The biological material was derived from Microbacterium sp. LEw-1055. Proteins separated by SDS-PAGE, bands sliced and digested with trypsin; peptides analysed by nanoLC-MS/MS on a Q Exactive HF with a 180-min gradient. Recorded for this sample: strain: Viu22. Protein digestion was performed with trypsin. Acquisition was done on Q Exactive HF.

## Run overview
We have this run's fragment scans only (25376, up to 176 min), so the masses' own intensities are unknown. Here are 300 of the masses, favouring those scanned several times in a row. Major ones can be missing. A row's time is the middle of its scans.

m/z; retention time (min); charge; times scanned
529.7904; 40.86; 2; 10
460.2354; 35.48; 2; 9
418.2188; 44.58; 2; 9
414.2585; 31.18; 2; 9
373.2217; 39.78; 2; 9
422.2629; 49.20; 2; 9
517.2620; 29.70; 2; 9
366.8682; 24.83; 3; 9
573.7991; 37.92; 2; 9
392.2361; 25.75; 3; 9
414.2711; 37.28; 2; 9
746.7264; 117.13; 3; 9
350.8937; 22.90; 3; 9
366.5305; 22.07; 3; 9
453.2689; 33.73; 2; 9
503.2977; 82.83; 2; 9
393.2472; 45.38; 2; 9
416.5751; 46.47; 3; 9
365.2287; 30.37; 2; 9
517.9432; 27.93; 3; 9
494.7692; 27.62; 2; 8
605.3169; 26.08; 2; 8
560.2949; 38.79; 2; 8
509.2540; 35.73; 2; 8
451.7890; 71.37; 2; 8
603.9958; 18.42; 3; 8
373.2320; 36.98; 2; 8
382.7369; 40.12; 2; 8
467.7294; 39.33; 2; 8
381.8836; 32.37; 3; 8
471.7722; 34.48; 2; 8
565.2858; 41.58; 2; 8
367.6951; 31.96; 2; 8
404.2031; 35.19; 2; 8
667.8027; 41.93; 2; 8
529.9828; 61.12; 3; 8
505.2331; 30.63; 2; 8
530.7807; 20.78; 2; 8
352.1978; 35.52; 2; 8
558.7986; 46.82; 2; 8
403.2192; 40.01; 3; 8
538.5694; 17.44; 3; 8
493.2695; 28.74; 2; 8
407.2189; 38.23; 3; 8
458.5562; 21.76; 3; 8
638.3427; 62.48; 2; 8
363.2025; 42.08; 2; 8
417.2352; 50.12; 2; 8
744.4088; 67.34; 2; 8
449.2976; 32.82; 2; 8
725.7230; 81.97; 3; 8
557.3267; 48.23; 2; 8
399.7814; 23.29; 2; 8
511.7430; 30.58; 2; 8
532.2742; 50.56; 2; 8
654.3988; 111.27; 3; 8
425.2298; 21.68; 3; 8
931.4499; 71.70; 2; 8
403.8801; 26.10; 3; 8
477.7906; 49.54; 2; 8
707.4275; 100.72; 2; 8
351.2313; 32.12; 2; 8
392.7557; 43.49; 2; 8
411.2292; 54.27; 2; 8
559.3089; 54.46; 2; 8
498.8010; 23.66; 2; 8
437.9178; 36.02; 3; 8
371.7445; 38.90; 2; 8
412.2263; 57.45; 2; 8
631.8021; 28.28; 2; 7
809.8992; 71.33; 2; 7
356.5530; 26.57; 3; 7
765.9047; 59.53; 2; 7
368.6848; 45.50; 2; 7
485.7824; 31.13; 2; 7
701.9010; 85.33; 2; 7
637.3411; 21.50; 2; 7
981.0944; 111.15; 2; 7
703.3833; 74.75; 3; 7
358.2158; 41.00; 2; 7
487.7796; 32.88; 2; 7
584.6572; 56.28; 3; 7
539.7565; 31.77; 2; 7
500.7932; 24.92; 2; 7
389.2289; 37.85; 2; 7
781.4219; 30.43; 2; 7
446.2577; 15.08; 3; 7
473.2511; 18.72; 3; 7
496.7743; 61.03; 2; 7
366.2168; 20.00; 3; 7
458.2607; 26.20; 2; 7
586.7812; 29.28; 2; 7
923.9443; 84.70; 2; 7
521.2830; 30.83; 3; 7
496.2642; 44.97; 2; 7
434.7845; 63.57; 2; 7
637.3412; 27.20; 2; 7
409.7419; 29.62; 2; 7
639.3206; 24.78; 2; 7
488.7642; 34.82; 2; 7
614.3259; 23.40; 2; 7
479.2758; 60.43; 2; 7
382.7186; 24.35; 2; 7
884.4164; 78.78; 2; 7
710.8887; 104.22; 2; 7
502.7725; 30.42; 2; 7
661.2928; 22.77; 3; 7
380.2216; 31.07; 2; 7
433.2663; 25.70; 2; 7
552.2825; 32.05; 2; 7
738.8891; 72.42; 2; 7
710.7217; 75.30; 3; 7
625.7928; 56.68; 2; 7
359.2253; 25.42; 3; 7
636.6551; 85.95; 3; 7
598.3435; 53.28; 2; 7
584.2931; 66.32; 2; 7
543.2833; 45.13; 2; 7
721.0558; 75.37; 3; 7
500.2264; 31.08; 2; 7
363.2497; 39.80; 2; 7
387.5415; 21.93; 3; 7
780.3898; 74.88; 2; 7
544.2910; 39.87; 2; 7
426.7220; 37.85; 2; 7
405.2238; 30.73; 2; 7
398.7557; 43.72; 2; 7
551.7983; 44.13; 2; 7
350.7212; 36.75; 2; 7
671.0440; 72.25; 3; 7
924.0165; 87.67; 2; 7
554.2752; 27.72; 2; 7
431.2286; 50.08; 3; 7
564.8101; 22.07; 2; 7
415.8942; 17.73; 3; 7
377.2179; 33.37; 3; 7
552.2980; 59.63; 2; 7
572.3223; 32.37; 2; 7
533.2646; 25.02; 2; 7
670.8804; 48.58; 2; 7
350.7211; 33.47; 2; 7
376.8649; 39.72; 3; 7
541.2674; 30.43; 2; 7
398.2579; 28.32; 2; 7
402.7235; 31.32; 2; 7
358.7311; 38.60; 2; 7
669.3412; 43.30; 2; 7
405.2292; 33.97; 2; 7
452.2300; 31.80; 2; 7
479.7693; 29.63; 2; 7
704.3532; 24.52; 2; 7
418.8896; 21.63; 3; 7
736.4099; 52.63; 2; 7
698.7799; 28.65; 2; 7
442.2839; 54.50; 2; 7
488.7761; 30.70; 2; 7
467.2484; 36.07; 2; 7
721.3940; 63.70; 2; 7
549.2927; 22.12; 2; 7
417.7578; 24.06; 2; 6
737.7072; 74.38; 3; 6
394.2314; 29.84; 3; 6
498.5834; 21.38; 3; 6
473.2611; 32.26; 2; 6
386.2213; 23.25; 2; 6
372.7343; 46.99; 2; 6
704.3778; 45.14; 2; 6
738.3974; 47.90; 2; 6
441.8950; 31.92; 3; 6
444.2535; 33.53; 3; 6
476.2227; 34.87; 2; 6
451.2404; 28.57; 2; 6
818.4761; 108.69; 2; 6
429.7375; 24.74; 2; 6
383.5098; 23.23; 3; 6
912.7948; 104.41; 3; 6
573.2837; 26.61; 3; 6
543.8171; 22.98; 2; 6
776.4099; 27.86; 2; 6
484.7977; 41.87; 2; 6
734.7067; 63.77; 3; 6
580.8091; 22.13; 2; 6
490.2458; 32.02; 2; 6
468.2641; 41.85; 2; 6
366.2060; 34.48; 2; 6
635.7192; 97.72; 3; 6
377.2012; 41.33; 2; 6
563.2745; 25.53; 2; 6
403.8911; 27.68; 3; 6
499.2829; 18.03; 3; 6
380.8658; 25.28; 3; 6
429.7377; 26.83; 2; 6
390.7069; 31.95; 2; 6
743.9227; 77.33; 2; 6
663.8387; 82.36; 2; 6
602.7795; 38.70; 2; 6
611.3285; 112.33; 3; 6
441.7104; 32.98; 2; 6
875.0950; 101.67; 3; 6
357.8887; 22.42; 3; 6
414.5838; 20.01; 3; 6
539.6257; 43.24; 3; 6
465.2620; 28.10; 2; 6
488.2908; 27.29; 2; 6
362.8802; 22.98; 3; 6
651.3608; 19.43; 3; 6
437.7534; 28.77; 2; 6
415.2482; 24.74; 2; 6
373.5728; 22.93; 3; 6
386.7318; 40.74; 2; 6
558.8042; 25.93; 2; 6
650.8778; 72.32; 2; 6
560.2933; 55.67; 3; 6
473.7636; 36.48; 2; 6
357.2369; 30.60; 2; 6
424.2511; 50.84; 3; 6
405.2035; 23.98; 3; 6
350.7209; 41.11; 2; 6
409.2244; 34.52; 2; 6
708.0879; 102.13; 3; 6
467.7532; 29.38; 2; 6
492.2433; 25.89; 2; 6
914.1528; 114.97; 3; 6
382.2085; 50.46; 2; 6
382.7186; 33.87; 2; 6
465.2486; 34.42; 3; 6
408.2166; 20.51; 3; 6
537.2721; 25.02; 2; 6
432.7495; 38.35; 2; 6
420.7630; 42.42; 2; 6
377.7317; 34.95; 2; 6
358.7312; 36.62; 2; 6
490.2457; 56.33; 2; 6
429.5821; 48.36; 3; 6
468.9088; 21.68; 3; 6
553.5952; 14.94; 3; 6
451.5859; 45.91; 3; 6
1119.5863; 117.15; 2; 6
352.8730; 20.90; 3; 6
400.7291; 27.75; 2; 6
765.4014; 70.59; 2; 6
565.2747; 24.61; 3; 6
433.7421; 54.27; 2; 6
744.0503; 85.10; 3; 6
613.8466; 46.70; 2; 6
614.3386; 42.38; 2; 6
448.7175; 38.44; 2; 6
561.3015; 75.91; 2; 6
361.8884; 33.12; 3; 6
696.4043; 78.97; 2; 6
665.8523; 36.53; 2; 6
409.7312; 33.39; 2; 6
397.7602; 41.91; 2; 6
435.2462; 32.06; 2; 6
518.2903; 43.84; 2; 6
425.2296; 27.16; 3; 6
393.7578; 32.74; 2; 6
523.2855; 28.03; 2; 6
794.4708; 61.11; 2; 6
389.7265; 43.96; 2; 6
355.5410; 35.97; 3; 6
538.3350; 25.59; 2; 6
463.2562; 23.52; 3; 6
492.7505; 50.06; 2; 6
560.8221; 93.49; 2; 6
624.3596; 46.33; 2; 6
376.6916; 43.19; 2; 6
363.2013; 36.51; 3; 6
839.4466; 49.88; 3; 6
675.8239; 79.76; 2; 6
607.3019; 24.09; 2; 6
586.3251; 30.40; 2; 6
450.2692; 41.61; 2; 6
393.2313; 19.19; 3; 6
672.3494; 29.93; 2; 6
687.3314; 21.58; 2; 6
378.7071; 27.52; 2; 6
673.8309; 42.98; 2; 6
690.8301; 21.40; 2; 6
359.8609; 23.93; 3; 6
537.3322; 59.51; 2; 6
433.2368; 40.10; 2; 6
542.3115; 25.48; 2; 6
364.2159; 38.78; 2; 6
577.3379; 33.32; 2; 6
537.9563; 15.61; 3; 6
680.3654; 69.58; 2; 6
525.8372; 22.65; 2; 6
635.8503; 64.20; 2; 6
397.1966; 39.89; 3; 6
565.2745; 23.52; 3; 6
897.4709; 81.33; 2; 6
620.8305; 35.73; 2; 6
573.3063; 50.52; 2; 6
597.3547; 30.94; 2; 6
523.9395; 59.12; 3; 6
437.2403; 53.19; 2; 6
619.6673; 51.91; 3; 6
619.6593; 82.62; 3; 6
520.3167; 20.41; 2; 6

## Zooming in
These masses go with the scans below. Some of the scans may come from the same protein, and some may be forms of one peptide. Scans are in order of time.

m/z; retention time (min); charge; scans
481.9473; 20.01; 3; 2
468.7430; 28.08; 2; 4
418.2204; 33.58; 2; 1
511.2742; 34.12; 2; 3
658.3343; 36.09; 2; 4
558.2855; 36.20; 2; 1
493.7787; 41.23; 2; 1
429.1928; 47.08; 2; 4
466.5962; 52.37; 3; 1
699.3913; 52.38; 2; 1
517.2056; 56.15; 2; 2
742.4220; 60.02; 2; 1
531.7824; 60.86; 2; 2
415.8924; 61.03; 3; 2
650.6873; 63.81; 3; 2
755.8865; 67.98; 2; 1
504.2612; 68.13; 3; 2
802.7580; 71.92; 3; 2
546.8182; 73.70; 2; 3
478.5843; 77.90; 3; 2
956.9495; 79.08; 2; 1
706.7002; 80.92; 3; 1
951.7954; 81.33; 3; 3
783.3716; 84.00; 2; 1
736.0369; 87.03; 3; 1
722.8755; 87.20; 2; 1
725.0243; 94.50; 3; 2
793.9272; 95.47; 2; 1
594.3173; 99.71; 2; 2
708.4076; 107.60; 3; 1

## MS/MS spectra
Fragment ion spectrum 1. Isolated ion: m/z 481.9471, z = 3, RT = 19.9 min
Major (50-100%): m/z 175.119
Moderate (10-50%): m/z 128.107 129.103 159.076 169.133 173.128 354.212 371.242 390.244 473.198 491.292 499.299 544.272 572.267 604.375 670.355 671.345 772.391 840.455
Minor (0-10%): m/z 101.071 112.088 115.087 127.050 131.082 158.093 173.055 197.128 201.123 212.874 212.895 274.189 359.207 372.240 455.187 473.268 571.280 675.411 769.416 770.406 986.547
Marked peaks: 175.119: y1 +R; 390.244: y3 +SK; 491.292: y4 +T; 604.375: y5 +L; 675.411: y6 +A; 201.123: b2 +VT; 670.355: b6; 769.416: b7 +V; 840.455: b8 +A; 158.093: y1-NH3; 173.128: a2; 112.088: imm R-NH3
Call: VTTRPDVALTSKR
Confidence: very high
Further peaks fit a co-eluting peptide: KGDGDVVTGDQPVR [z=3] - 274.189: y2; 371.242: y3; 473.198: b5; 499.299: y4; 572.267: b6; 671.345: y6; 772.391: y7

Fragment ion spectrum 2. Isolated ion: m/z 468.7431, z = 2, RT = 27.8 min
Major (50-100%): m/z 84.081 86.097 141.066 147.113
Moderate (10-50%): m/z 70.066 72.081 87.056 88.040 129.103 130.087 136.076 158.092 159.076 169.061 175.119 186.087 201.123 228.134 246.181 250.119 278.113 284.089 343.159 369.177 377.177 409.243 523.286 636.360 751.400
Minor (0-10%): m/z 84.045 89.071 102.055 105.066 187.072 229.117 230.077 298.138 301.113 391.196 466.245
Marked peaks: 147.113: y1 +K; 246.181: y2 +V; 409.243: y3 +Y; 523.286: y4 +N; 751.400: y6 +DL; 186.087: b2 +AN; 301.113: b3 +D; 129.103: y1-H2O; 130.087: y1-NH3; 169.061: b2-NH3; 284.089: b3-NH3; 158.092: a2; 201.123: internal-DL-CO; 228.134: internal-LN; 229.117: internal-DL; 230.077: internal-ND; 250.119: internal-NY-CO; 278.113: internal-NY; 343.159: internal-NDL; 391.196: internal-LNY; 72.081: imm V; 84.081: imm K-NH3; 86.097: imm L/I; 87.056: imm N; 88.040: imm D; 136.076: imm Y
Call: ANDLNYVK
Confidence: very high

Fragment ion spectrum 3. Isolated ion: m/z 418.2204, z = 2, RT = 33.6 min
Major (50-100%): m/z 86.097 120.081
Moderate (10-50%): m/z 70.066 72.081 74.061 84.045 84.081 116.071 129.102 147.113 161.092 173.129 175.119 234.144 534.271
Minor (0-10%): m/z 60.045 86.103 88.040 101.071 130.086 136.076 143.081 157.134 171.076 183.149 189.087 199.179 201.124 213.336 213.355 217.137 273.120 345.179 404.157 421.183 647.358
Marked peaks: 175.119: y1 +R; 421.183: y3 +MD; 534.271: y4 +I; 647.358: y5 +I; 189.087: b2 +TS; 273.120: y2-NH3; 404.157: y3-NH3; 171.076: b2-H2O; 74.061: a1; 161.092: a2; 173.129: internal-SI-CO; 201.124: internal-SI; 60.045: imm S; 86.097: imm L/I; 88.040: imm D
Call: TSIIMDR
Confidence: moderate

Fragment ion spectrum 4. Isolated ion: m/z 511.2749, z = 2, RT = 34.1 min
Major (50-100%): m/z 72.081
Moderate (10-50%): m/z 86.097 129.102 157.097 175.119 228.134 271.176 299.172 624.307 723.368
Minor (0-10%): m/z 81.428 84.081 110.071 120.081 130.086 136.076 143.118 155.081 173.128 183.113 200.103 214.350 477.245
Marked peaks: 175.119: y1 +R; 477.245: y4 +TSN; 624.307: y5 +F; 723.368: y6 +V; 157.097: b2 +VG; 228.134: b3 +A; 299.172: b4 +A; 129.102: a2; 271.176: a4; 200.103: internal-GAA; 72.081: imm V; 120.081: imm F
Call: VGAAVFTSNR
Confidence: very high

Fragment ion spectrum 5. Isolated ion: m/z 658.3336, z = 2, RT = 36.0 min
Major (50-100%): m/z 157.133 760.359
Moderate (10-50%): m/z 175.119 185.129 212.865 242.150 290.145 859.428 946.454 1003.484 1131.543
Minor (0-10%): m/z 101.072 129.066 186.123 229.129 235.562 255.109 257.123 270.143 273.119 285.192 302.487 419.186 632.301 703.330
Marked peaks: 175.119: y1 +R; 290.145: y2 +D; 419.186: y3 +E; 632.301: y5 +NV; 703.330: y6 +A; 760.359: y7 +G; 859.428: y8 +V; 946.454: y9 +S; 1003.484: y10 +G; 1131.543: y12 +GA; 185.129: b2 +AI; 242.150: b3 +G; 273.119: y2-NH3; 157.133: a2; 101.072: internal-GA-CO; 129.066: internal-GA
Call: AIGAGSVGANVEDR
Confidence: very high

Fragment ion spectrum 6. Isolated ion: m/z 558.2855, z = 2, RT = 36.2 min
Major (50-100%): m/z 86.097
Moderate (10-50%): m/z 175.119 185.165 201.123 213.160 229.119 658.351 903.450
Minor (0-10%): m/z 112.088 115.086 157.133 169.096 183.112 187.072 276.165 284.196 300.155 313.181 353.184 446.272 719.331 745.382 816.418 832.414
Marked peaks: 175.119: y1 +R; 446.272: y4 +ASL; 658.351: y6 +PD; 745.382: y7 +S; 816.418: y8 +A; 229.119: b2 +LD; 300.155: b3 +A; 353.184: b4-H2O; 201.123: a2; 187.072: internal-DA; 86.097: imm L/I; 112.088: imm R-NH3
Call: LDAASPDASLR
Confidence: high
Further peaks fit a co-eluting peptide: LVALAQDETR [z=2] - 213.160: b2; 276.165: y2; 284.196: b3; 719.331: y6; 832.414: y7; 903.450: y8

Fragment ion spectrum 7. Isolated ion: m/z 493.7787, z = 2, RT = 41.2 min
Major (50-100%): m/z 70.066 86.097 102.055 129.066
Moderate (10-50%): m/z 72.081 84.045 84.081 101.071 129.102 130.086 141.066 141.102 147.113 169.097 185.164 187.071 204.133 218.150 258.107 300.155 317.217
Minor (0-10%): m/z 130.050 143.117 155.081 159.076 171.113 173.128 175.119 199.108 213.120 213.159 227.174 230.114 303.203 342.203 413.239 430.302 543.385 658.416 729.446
Marked peaks: 147.113: y1 +K; 218.150: y2 +A; 317.217: y3 +V; 430.302: y4 +I; 543.385: y5 +L; 658.416: y6 +D; 729.446: y7 +A; 129.066: b2 +AG; 258.107: b3 +E; 129.102: y1-H2O; 130.086: y1-NH3; 101.071: a2; 230.114: a3; 143.117: internal-VA-CO; 159.076: internal-GE-CO; 171.113: internal-VA; 185.164: internal-IV-CO; 187.071: internal-GE; 213.159: internal-IV; 227.174: internal-LI; 300.155: internal-ADL; 342.203: internal-DLI; 413.239: internal-ADLI; 72.081: imm V; 84.045: imm E-H2O; 84.081: imm K-NH3; 86.097: imm L/I; 102.055: imm E
Call: AGEADLIVAK
Confidence: very high

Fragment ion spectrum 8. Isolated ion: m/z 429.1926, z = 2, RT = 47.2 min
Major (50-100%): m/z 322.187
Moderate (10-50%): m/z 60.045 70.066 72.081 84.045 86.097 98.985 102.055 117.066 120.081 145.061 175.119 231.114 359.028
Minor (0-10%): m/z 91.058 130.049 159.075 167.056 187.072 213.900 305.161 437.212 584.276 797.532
Marked peaks: 175.119: y1 +R; 322.187: y2 +F; 437.212: y3 +D; 584.276: y4 +F; 145.061: b2 +SG; 305.161: y2-NH3; 60.045: a1; 117.066: a2; 159.075: internal-GE-CO; 187.072: internal-GE; 84.045: imm E-H2O; 102.055: imm E; 120.081: imm F
Call: SGEFDFR
Confidence: very high

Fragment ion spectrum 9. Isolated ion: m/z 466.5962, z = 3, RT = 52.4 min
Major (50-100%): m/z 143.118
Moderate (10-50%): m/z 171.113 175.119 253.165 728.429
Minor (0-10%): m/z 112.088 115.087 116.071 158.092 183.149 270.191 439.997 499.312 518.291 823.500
Marked peaks: 175.119: y1 +R; 518.291: y4 +TIE; 728.429: y6 +PI; 499.312: y8²⁺ +LR; 171.113: b2 +AV; 158.092: y1-NH3; 143.118: a2; 270.191: internal-LR; 112.088: imm R-NH3
Call: AVDDLRPITIER
Confidence: high

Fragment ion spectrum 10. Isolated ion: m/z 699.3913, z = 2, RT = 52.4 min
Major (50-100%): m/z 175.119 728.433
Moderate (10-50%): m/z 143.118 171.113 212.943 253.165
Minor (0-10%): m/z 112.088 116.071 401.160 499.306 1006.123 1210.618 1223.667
Same neutral mass as scan 9, in a different charge state and at about the same time. Recurring here: scan 9's b2, y1, y6 and y8²⁺.
Marked peaks: 175.119: y1 +R; 728.433: y6; 499.306: y8²⁺ +LR; 171.113: b2 +AV; 401.160: b4 +DD; 1223.667: b11; 143.118: a2; 112.088: imm R-NH3
Call: AVDDLRPITIER
Confidence: high

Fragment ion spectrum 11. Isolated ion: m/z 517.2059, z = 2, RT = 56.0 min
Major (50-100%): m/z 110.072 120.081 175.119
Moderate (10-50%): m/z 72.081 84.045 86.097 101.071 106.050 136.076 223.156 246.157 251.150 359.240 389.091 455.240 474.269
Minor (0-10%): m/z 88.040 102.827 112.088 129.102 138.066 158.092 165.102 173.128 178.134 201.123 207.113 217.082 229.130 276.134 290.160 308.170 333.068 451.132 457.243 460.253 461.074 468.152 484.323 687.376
Marked peaks: no assignments
Call: none found

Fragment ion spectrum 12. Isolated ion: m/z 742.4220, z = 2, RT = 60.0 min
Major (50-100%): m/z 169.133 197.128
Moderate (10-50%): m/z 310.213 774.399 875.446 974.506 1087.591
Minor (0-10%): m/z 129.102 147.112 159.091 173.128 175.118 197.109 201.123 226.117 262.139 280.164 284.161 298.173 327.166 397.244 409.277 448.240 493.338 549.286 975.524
Marked peaks: 147.112: y1 +K; 262.139: y2 +D; 448.240: y4 +SV; 549.286: y5 +T; 774.399: y7 +PQ; 875.446: y8 +T; 974.506: y9 +V; 1087.591: y10 +L; 201.123: b2 +LS; 298.173: b3 +P; 397.244: b4 +V; 129.102: y1-H2O; 280.164: b3-H2O; 173.128: a2; 284.161: internal-SPV; 310.213: internal-PVL; 327.166: internal-TPQ; 409.277: internal-PVLV
Call: LSPVLVTPQTSVDK
Confidence: very high

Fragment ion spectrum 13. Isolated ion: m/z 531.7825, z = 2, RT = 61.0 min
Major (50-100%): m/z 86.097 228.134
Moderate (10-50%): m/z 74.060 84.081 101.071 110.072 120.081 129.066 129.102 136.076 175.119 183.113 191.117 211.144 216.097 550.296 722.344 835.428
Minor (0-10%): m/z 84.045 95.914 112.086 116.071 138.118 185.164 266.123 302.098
Marked peaks: 175.119: y1 +R; 550.296: y4 +EVF; 722.344: y6 +GD; 835.428: y7 +L; 129.066: b2 +GA; 228.134: b3 +V; 101.071: a2; 302.098: internal-GDE; 84.045: imm E-H2O; 86.097: imm L/I; 112.086: imm R-NH3; 120.081: imm F
Call: GAVLGDEVFR
Confidence: very high

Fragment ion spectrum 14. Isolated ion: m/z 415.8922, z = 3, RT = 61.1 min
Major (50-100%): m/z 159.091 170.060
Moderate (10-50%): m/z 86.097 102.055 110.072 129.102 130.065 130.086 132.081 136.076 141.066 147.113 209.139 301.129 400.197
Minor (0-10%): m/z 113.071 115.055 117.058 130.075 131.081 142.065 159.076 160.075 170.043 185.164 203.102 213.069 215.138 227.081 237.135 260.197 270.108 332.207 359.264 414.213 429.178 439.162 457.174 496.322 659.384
Marked peaks: 147.113: y1 +K; 260.197: y2 +L; 359.264: y3 +V; 496.322: y4 +H; 659.384: y5 +Y; 129.102: y1-H2O; 130.086: y1-NH3; 131.081: internal-GT-CO; 141.066: internal-GT-H2O; 159.076: internal-GT; 209.139: internal-HV-CO; 237.135: internal-HV; 301.129: internal-YH; 400.197: internal-YHV; 414.213: internal-IYH; 86.097: imm L/I; 102.055: imm E; 110.072: imm H; 136.076: imm Y; 159.091: imm W
Call: WGTEIYHVLK
Confidence: very high

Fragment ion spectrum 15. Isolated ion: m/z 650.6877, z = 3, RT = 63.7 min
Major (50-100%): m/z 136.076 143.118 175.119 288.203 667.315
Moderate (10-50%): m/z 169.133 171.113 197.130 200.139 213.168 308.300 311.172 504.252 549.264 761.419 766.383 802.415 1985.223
Marked peaks: 175.119: y1 +R; 504.252: y5; 667.315: y6 +Y; 766.383: y7 +V; 761.419: b7; 169.133: internal-PV-CO; 197.130: internal-PV; 311.172: internal-PVN; 136.076: imm Y
Call: LVKGYEAPVNLVYSAGNR
Confidence: high

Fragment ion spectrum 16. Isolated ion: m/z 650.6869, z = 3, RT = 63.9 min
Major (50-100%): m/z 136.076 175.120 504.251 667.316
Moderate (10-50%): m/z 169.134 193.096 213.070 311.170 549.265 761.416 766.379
Same precursor as scan 15 and at about the same time. Recurring here: scan 15's b7, y1, y5, y6 and y7.
Marked peaks: 175.120: y1 +R; 504.251: y5; 667.316: y6 +Y; 766.379: y7 +V; 761.416: b7; 311.170: internal-PVN; 136.076: imm Y
Call: LVKGYEAPVNLVYSAGNR
Confidence: high

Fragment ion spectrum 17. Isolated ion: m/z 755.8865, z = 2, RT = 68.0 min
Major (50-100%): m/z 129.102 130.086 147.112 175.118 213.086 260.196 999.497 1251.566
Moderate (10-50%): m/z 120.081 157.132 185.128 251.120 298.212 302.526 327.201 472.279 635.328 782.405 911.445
Marked peaks: 147.112: y1 +K; 260.196: y2 +L; 472.279: y4 +PD; 635.328: b5; 782.405: b6 +F; 911.445: b7 +E; 1251.566: b10 +QPD; 129.102: y1-H2O; 130.086: y1-NH3; 213.086: internal-PD; 120.081: imm F
Call: RMFTVFEQPDLK
Confidence: very high

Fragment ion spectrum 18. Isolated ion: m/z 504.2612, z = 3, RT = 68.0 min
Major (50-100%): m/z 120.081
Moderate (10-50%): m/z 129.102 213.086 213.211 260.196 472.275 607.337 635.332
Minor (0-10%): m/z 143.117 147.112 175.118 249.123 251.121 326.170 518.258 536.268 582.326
Same neutral mass as scan 17, at another charge and at about the same time. The peaks in common include scan 17's b5, y1, y2 and y4.
Marked peaks: 147.112: y1 +K; 260.196: y2 +L; 472.275: y4 +PD; 536.268: b4; 635.332: b5 +V; 129.102: y1-H2O; 582.326: y5-H2O; 518.258: b4-H2O; 607.337: a5; 213.086: internal-PD; 249.123: internal-FT; 326.170: internal-PDL; 120.081: imm F
Call: RMFTVFEQPDLK
Confidence: high

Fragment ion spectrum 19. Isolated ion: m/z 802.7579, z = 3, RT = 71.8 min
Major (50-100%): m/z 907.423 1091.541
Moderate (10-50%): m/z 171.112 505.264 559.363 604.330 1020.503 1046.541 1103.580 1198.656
Marked peaks: 505.264: y4; 604.330: y5 +V; 1046.541: y10; 171.112: b2 +AV; 907.423: b9; 1020.503: b10 +I; 1091.541: b11 +A
Call: AVVDGHEAQIAVLGGTANVVEQTK
Confidence: high

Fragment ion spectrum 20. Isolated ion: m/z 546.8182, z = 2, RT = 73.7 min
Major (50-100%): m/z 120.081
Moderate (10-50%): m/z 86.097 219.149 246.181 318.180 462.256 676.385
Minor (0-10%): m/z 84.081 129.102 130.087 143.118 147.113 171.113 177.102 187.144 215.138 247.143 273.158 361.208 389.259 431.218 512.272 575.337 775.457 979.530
Marked peaks: 147.113: y1 +K; 246.181: y2 +V; 361.208: y3 +D; 462.256: y4 +T; 575.337: y5 +I; 676.385: y6 +T; 775.457: y7 +V; 171.113: b2 +LG; 318.180: b3 +F; 129.102: y1-H2O; 130.087: y1-NH3; 143.118: a2; 187.144: internal-TI-CO; 215.138: internal-TI; 219.149: internal-FV-CO; 247.143: internal-FV; 84.081: imm K-NH3; 86.097: imm L/I; 120.081: imm F
Call: LGFVTITDVK
Confidence: very high

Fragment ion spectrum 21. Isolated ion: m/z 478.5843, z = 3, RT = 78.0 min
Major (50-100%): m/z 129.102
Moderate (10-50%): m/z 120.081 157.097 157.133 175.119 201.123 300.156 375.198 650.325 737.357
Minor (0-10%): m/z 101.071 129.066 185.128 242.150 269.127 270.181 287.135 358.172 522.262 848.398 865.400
Marked peaks: 175.119: y1 +R; 375.198: y3 +AE; 522.262: y4 +F; 650.325: y6 +GA; 737.357: y7 +S; 157.097: b2 +GV; 270.181: b3 +L; 287.135: y2-NH3; 358.172: y3-NH3; 129.102: a2; 129.066: internal-GA; 157.133: internal-LA-CO; 185.128: internal-LA; 242.150: internal-IQ; 300.156: internal-LAD; 101.071: imm Q; 120.081: imm F
Call: GVLADIQSGAFAER
Confidence: very high

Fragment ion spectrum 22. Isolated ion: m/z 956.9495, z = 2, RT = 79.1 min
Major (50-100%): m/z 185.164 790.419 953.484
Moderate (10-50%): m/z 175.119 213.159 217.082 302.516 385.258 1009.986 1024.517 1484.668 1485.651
Marked peaks: 175.119: y1 +R; 790.419: y8; 953.484: y9 +Y; 1024.517: y10 +A; 1484.668: y14; 213.159: b2 +LV; 185.164: a2; 217.082: internal-DT
Call: LVDTSDEEAYGAAMATIR
Confidence: high

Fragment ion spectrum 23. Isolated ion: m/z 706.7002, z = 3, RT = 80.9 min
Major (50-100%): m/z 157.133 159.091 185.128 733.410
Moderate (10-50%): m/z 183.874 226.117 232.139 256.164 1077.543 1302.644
Marked peaks: 232.139: y2 +GR; 733.410: y7; 1077.543: y11; 1302.644: y13 +PQ; 185.128: b2 +LA; 256.164: b3 +A; 157.133: a2; 226.117: internal-PQ; 159.091: imm W
Call: LAAFWLNPQGGTEPGPLHGR
Confidence: high

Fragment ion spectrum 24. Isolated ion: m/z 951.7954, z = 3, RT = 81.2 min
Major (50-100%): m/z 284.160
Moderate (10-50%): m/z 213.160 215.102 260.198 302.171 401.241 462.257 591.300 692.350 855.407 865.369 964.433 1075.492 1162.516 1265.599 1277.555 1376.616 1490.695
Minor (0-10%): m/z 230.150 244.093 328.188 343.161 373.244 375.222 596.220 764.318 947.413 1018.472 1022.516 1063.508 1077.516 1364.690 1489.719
Marked peaks: 260.198: y2 +LK; 375.222: y3 +D; 462.257: y4 +S; 591.300: y5 +E; 692.350: y6 +T; 855.407: y7 +Y; 1018.472: y8 +Y; 1075.492: y9 +G; 1162.516: y10 +S; 1277.555: y11 +D; 1376.616: y12 +V; 1489.719: y13 +L; 302.171: b3 +STI; 401.241: b4 +V; 1022.516: b9; 1265.599: b11 +QD; 1364.690: b12 +V; 284.160: b3-H2O; 373.244: a4; 213.160: internal-IV; 215.102: internal-DV; 230.150: internal-TK; 244.093: internal-QD; 328.188: internal-DVL; 343.161: internal-QDV
Call: STIVTKDNYQDVLVDSGYYTESDLK
Confidence: very high

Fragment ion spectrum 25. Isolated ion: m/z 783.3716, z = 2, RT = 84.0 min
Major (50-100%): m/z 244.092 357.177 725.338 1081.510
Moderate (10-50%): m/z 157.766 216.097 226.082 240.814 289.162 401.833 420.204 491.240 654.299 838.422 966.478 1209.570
Marked peaks: 289.162: y3 +GGR; 420.204: y4 +M; 491.240: y5 +A; 654.299: y6 +Y; 725.338: y7 +A; 838.422: y8 +L; 966.478: y9 +Q; 1081.510: y10 +D; 1209.570: y11 +Q; 244.092: b2 +NE; 357.177: b3 +L; 226.082: b2-H2O; 216.097: a2
Call: NELQDQLAYAMGGR
Confidence: very high

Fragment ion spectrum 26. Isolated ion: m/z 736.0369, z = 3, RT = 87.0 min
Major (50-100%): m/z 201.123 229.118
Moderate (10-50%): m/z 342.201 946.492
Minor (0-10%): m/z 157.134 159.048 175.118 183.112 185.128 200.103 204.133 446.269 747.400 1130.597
Marked peaks: 204.133: y2 +GK; 446.269: y4 +NK; 747.400: y7 +TEA; 946.492: y9 +AQ; 1130.597: y11 +AI; 229.118: b2 +DL; 342.201: b3 +L; 201.123: a2; 157.134: internal-LA-CO; 185.128: internal-LA; 200.103: internal-AQ
Call: DLLAEGDSFGAAIAQTEANKGK
Confidence: high

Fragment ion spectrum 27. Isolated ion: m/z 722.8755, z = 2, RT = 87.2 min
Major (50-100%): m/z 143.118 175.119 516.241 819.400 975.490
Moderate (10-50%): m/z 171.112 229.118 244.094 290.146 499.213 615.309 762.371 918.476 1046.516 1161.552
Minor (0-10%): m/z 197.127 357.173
Marked peaks: 175.119: y1 +R; 290.146: y2 +D; 516.241: y4 +PE; 615.309: y5 +V; 762.371: y6 +F; 819.400: y7 +G; 918.476: y8 +V; 975.490: y9 +G; 1046.516: y10 +A; 1161.552: y11 +D; 171.112: b2 +GI; 499.213: y4-NH3; 143.118: a2; 197.127: internal-VP; 229.118: internal-LD; 244.094: internal-DAG
Call: GILDAGVGFVPEDR
Confidence: high

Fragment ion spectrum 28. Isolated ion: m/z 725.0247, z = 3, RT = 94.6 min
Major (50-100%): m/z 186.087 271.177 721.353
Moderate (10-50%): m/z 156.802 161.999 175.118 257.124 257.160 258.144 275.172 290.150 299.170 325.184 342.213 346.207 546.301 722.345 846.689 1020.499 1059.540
Marked peaks: 275.172: y2 +QK; 346.207: y3 +A; 721.353: y6 +PDY; 1020.499: y9 +ALD; 186.087: b3 +AGG; 299.170: b4 +I; 257.160: y2-H2O; 258.144: y2-NH3; 271.177: a4; 290.150: internal-AAF
Call: AGGIAAFIDAEHALDPDYAQK
Confidence: high

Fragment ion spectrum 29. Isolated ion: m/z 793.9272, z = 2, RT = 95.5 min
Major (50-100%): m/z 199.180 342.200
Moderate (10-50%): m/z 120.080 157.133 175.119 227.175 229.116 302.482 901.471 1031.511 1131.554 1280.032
Marked peaks: 175.119: y1 +R; 901.471: y9; 1131.554: y11 +TE; 227.175: b2 +LL; 342.200: b3 +D; 199.180: a2; 229.116: internal-LD
Call: LLDLTEADLLEGGAR isolated at M+1
Confidence: high

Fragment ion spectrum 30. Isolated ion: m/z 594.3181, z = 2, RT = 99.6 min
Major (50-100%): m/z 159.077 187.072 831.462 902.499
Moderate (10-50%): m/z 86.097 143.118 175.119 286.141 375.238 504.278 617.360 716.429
Marked peaks: 175.119: y1 +R; 375.238: y3 +SL; 504.278: y4 +E; 617.360: y5 +I; 716.429: y6 +V; 831.462: y7 +D; 902.499: y8 +A; 187.072: b2 +DA; 286.141: b3 +V; 159.077: a2; 86.097: imm L/I
Call: DAVADVIESLR
Confidence: very high

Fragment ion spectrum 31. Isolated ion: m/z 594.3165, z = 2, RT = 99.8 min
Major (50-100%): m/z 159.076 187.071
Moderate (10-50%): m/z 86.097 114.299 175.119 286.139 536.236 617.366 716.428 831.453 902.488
Same precursor as scan 30 and at about the same time. The peaks in common include that scan's b2, b3, y1, y5, y6, y7 and y8.
Marked peaks: 175.119: y1 +R; 617.366: y5; 716.428: y6 +V; 831.453: y7 +D; 902.488: y8 +A; 187.071: b2 +DA; 286.139: b3 +V; 159.076: a2; 86.097: imm L/I
Call: DAVADVIESLR
Confidence: very high

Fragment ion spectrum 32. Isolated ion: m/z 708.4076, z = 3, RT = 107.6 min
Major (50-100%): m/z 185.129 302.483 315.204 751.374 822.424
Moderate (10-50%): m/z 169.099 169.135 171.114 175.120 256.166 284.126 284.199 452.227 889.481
Marked peaks: 315.204: y3 +PAK; 889.481: y9; 185.129: b2 +LA; 256.166: b3 +A; 284.199: internal-LGI
Call: LAALGIDLPVVATPAGSYVPAK
Confidence: low

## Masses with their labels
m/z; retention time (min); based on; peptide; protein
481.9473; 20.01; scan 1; VTTRPDVALTSKR; -
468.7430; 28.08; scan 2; ANDLNYVK; -
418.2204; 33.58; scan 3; TSIIMDR (uncertain); -
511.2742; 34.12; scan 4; VGAAVFTSNR; argJ
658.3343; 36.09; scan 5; AIGAGSVGANVEDR; -
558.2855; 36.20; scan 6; LDAASPDASLR; -
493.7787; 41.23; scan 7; AGEADLIVAK; dnaB
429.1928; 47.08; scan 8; SGEFDFR; -
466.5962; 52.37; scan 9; AVDDLRPITIER; -
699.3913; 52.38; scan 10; AVDDLRPITIER; -
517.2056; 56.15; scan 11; unlabelled; -
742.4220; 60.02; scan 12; LSPVLVTPQTSVDK; Beta sliding clamp (A0A2T7WUE1)
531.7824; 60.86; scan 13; GAVLGDEVFR; -
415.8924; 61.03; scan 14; WGTEIYHVLK; -
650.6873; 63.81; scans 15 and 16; LVKGYEAPVNLVYSAGNR; -
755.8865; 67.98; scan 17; RMFTVFEQPDLK; -
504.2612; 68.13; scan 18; RMFTVFEQPDLK; -
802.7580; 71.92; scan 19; AVVDGHEAQIAVLGGTANVVEQTK; -
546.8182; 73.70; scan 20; LGFVTITDVK; -
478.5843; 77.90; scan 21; GVLADIQSGAFAER; -
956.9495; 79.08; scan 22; LVDTSDEEAYGAAMATIR; -
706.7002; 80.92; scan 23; LAAFWLNPQGGTEPGPLHGR; -
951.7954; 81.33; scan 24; STIVTKDNYQDVLVDSGYYTESDLK; -
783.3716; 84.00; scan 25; NELQDQLAYAMGGR; -
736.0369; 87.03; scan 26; DLLAEGDSFGAAIAQTEANKGK; -
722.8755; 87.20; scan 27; GILDAGVGFVPEDR; -
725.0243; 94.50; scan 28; AGGIAAFIDAEHALDPDYAQK; -
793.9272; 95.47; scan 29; LLDLTEADLLEGGAR isolated at M+1; -
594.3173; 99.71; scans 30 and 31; DAVADVIESLR; a variant or close relative of dnaB
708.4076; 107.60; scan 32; LAALGIDLPVVATPAGSYVPAK (uncertain); -

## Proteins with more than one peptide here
- Scans 7, 30 and 31: 2 peptides of Replicative DNA helicase (dnaB, A0A2T7W7P4, Microbacterium testaceum) or of its close relatives.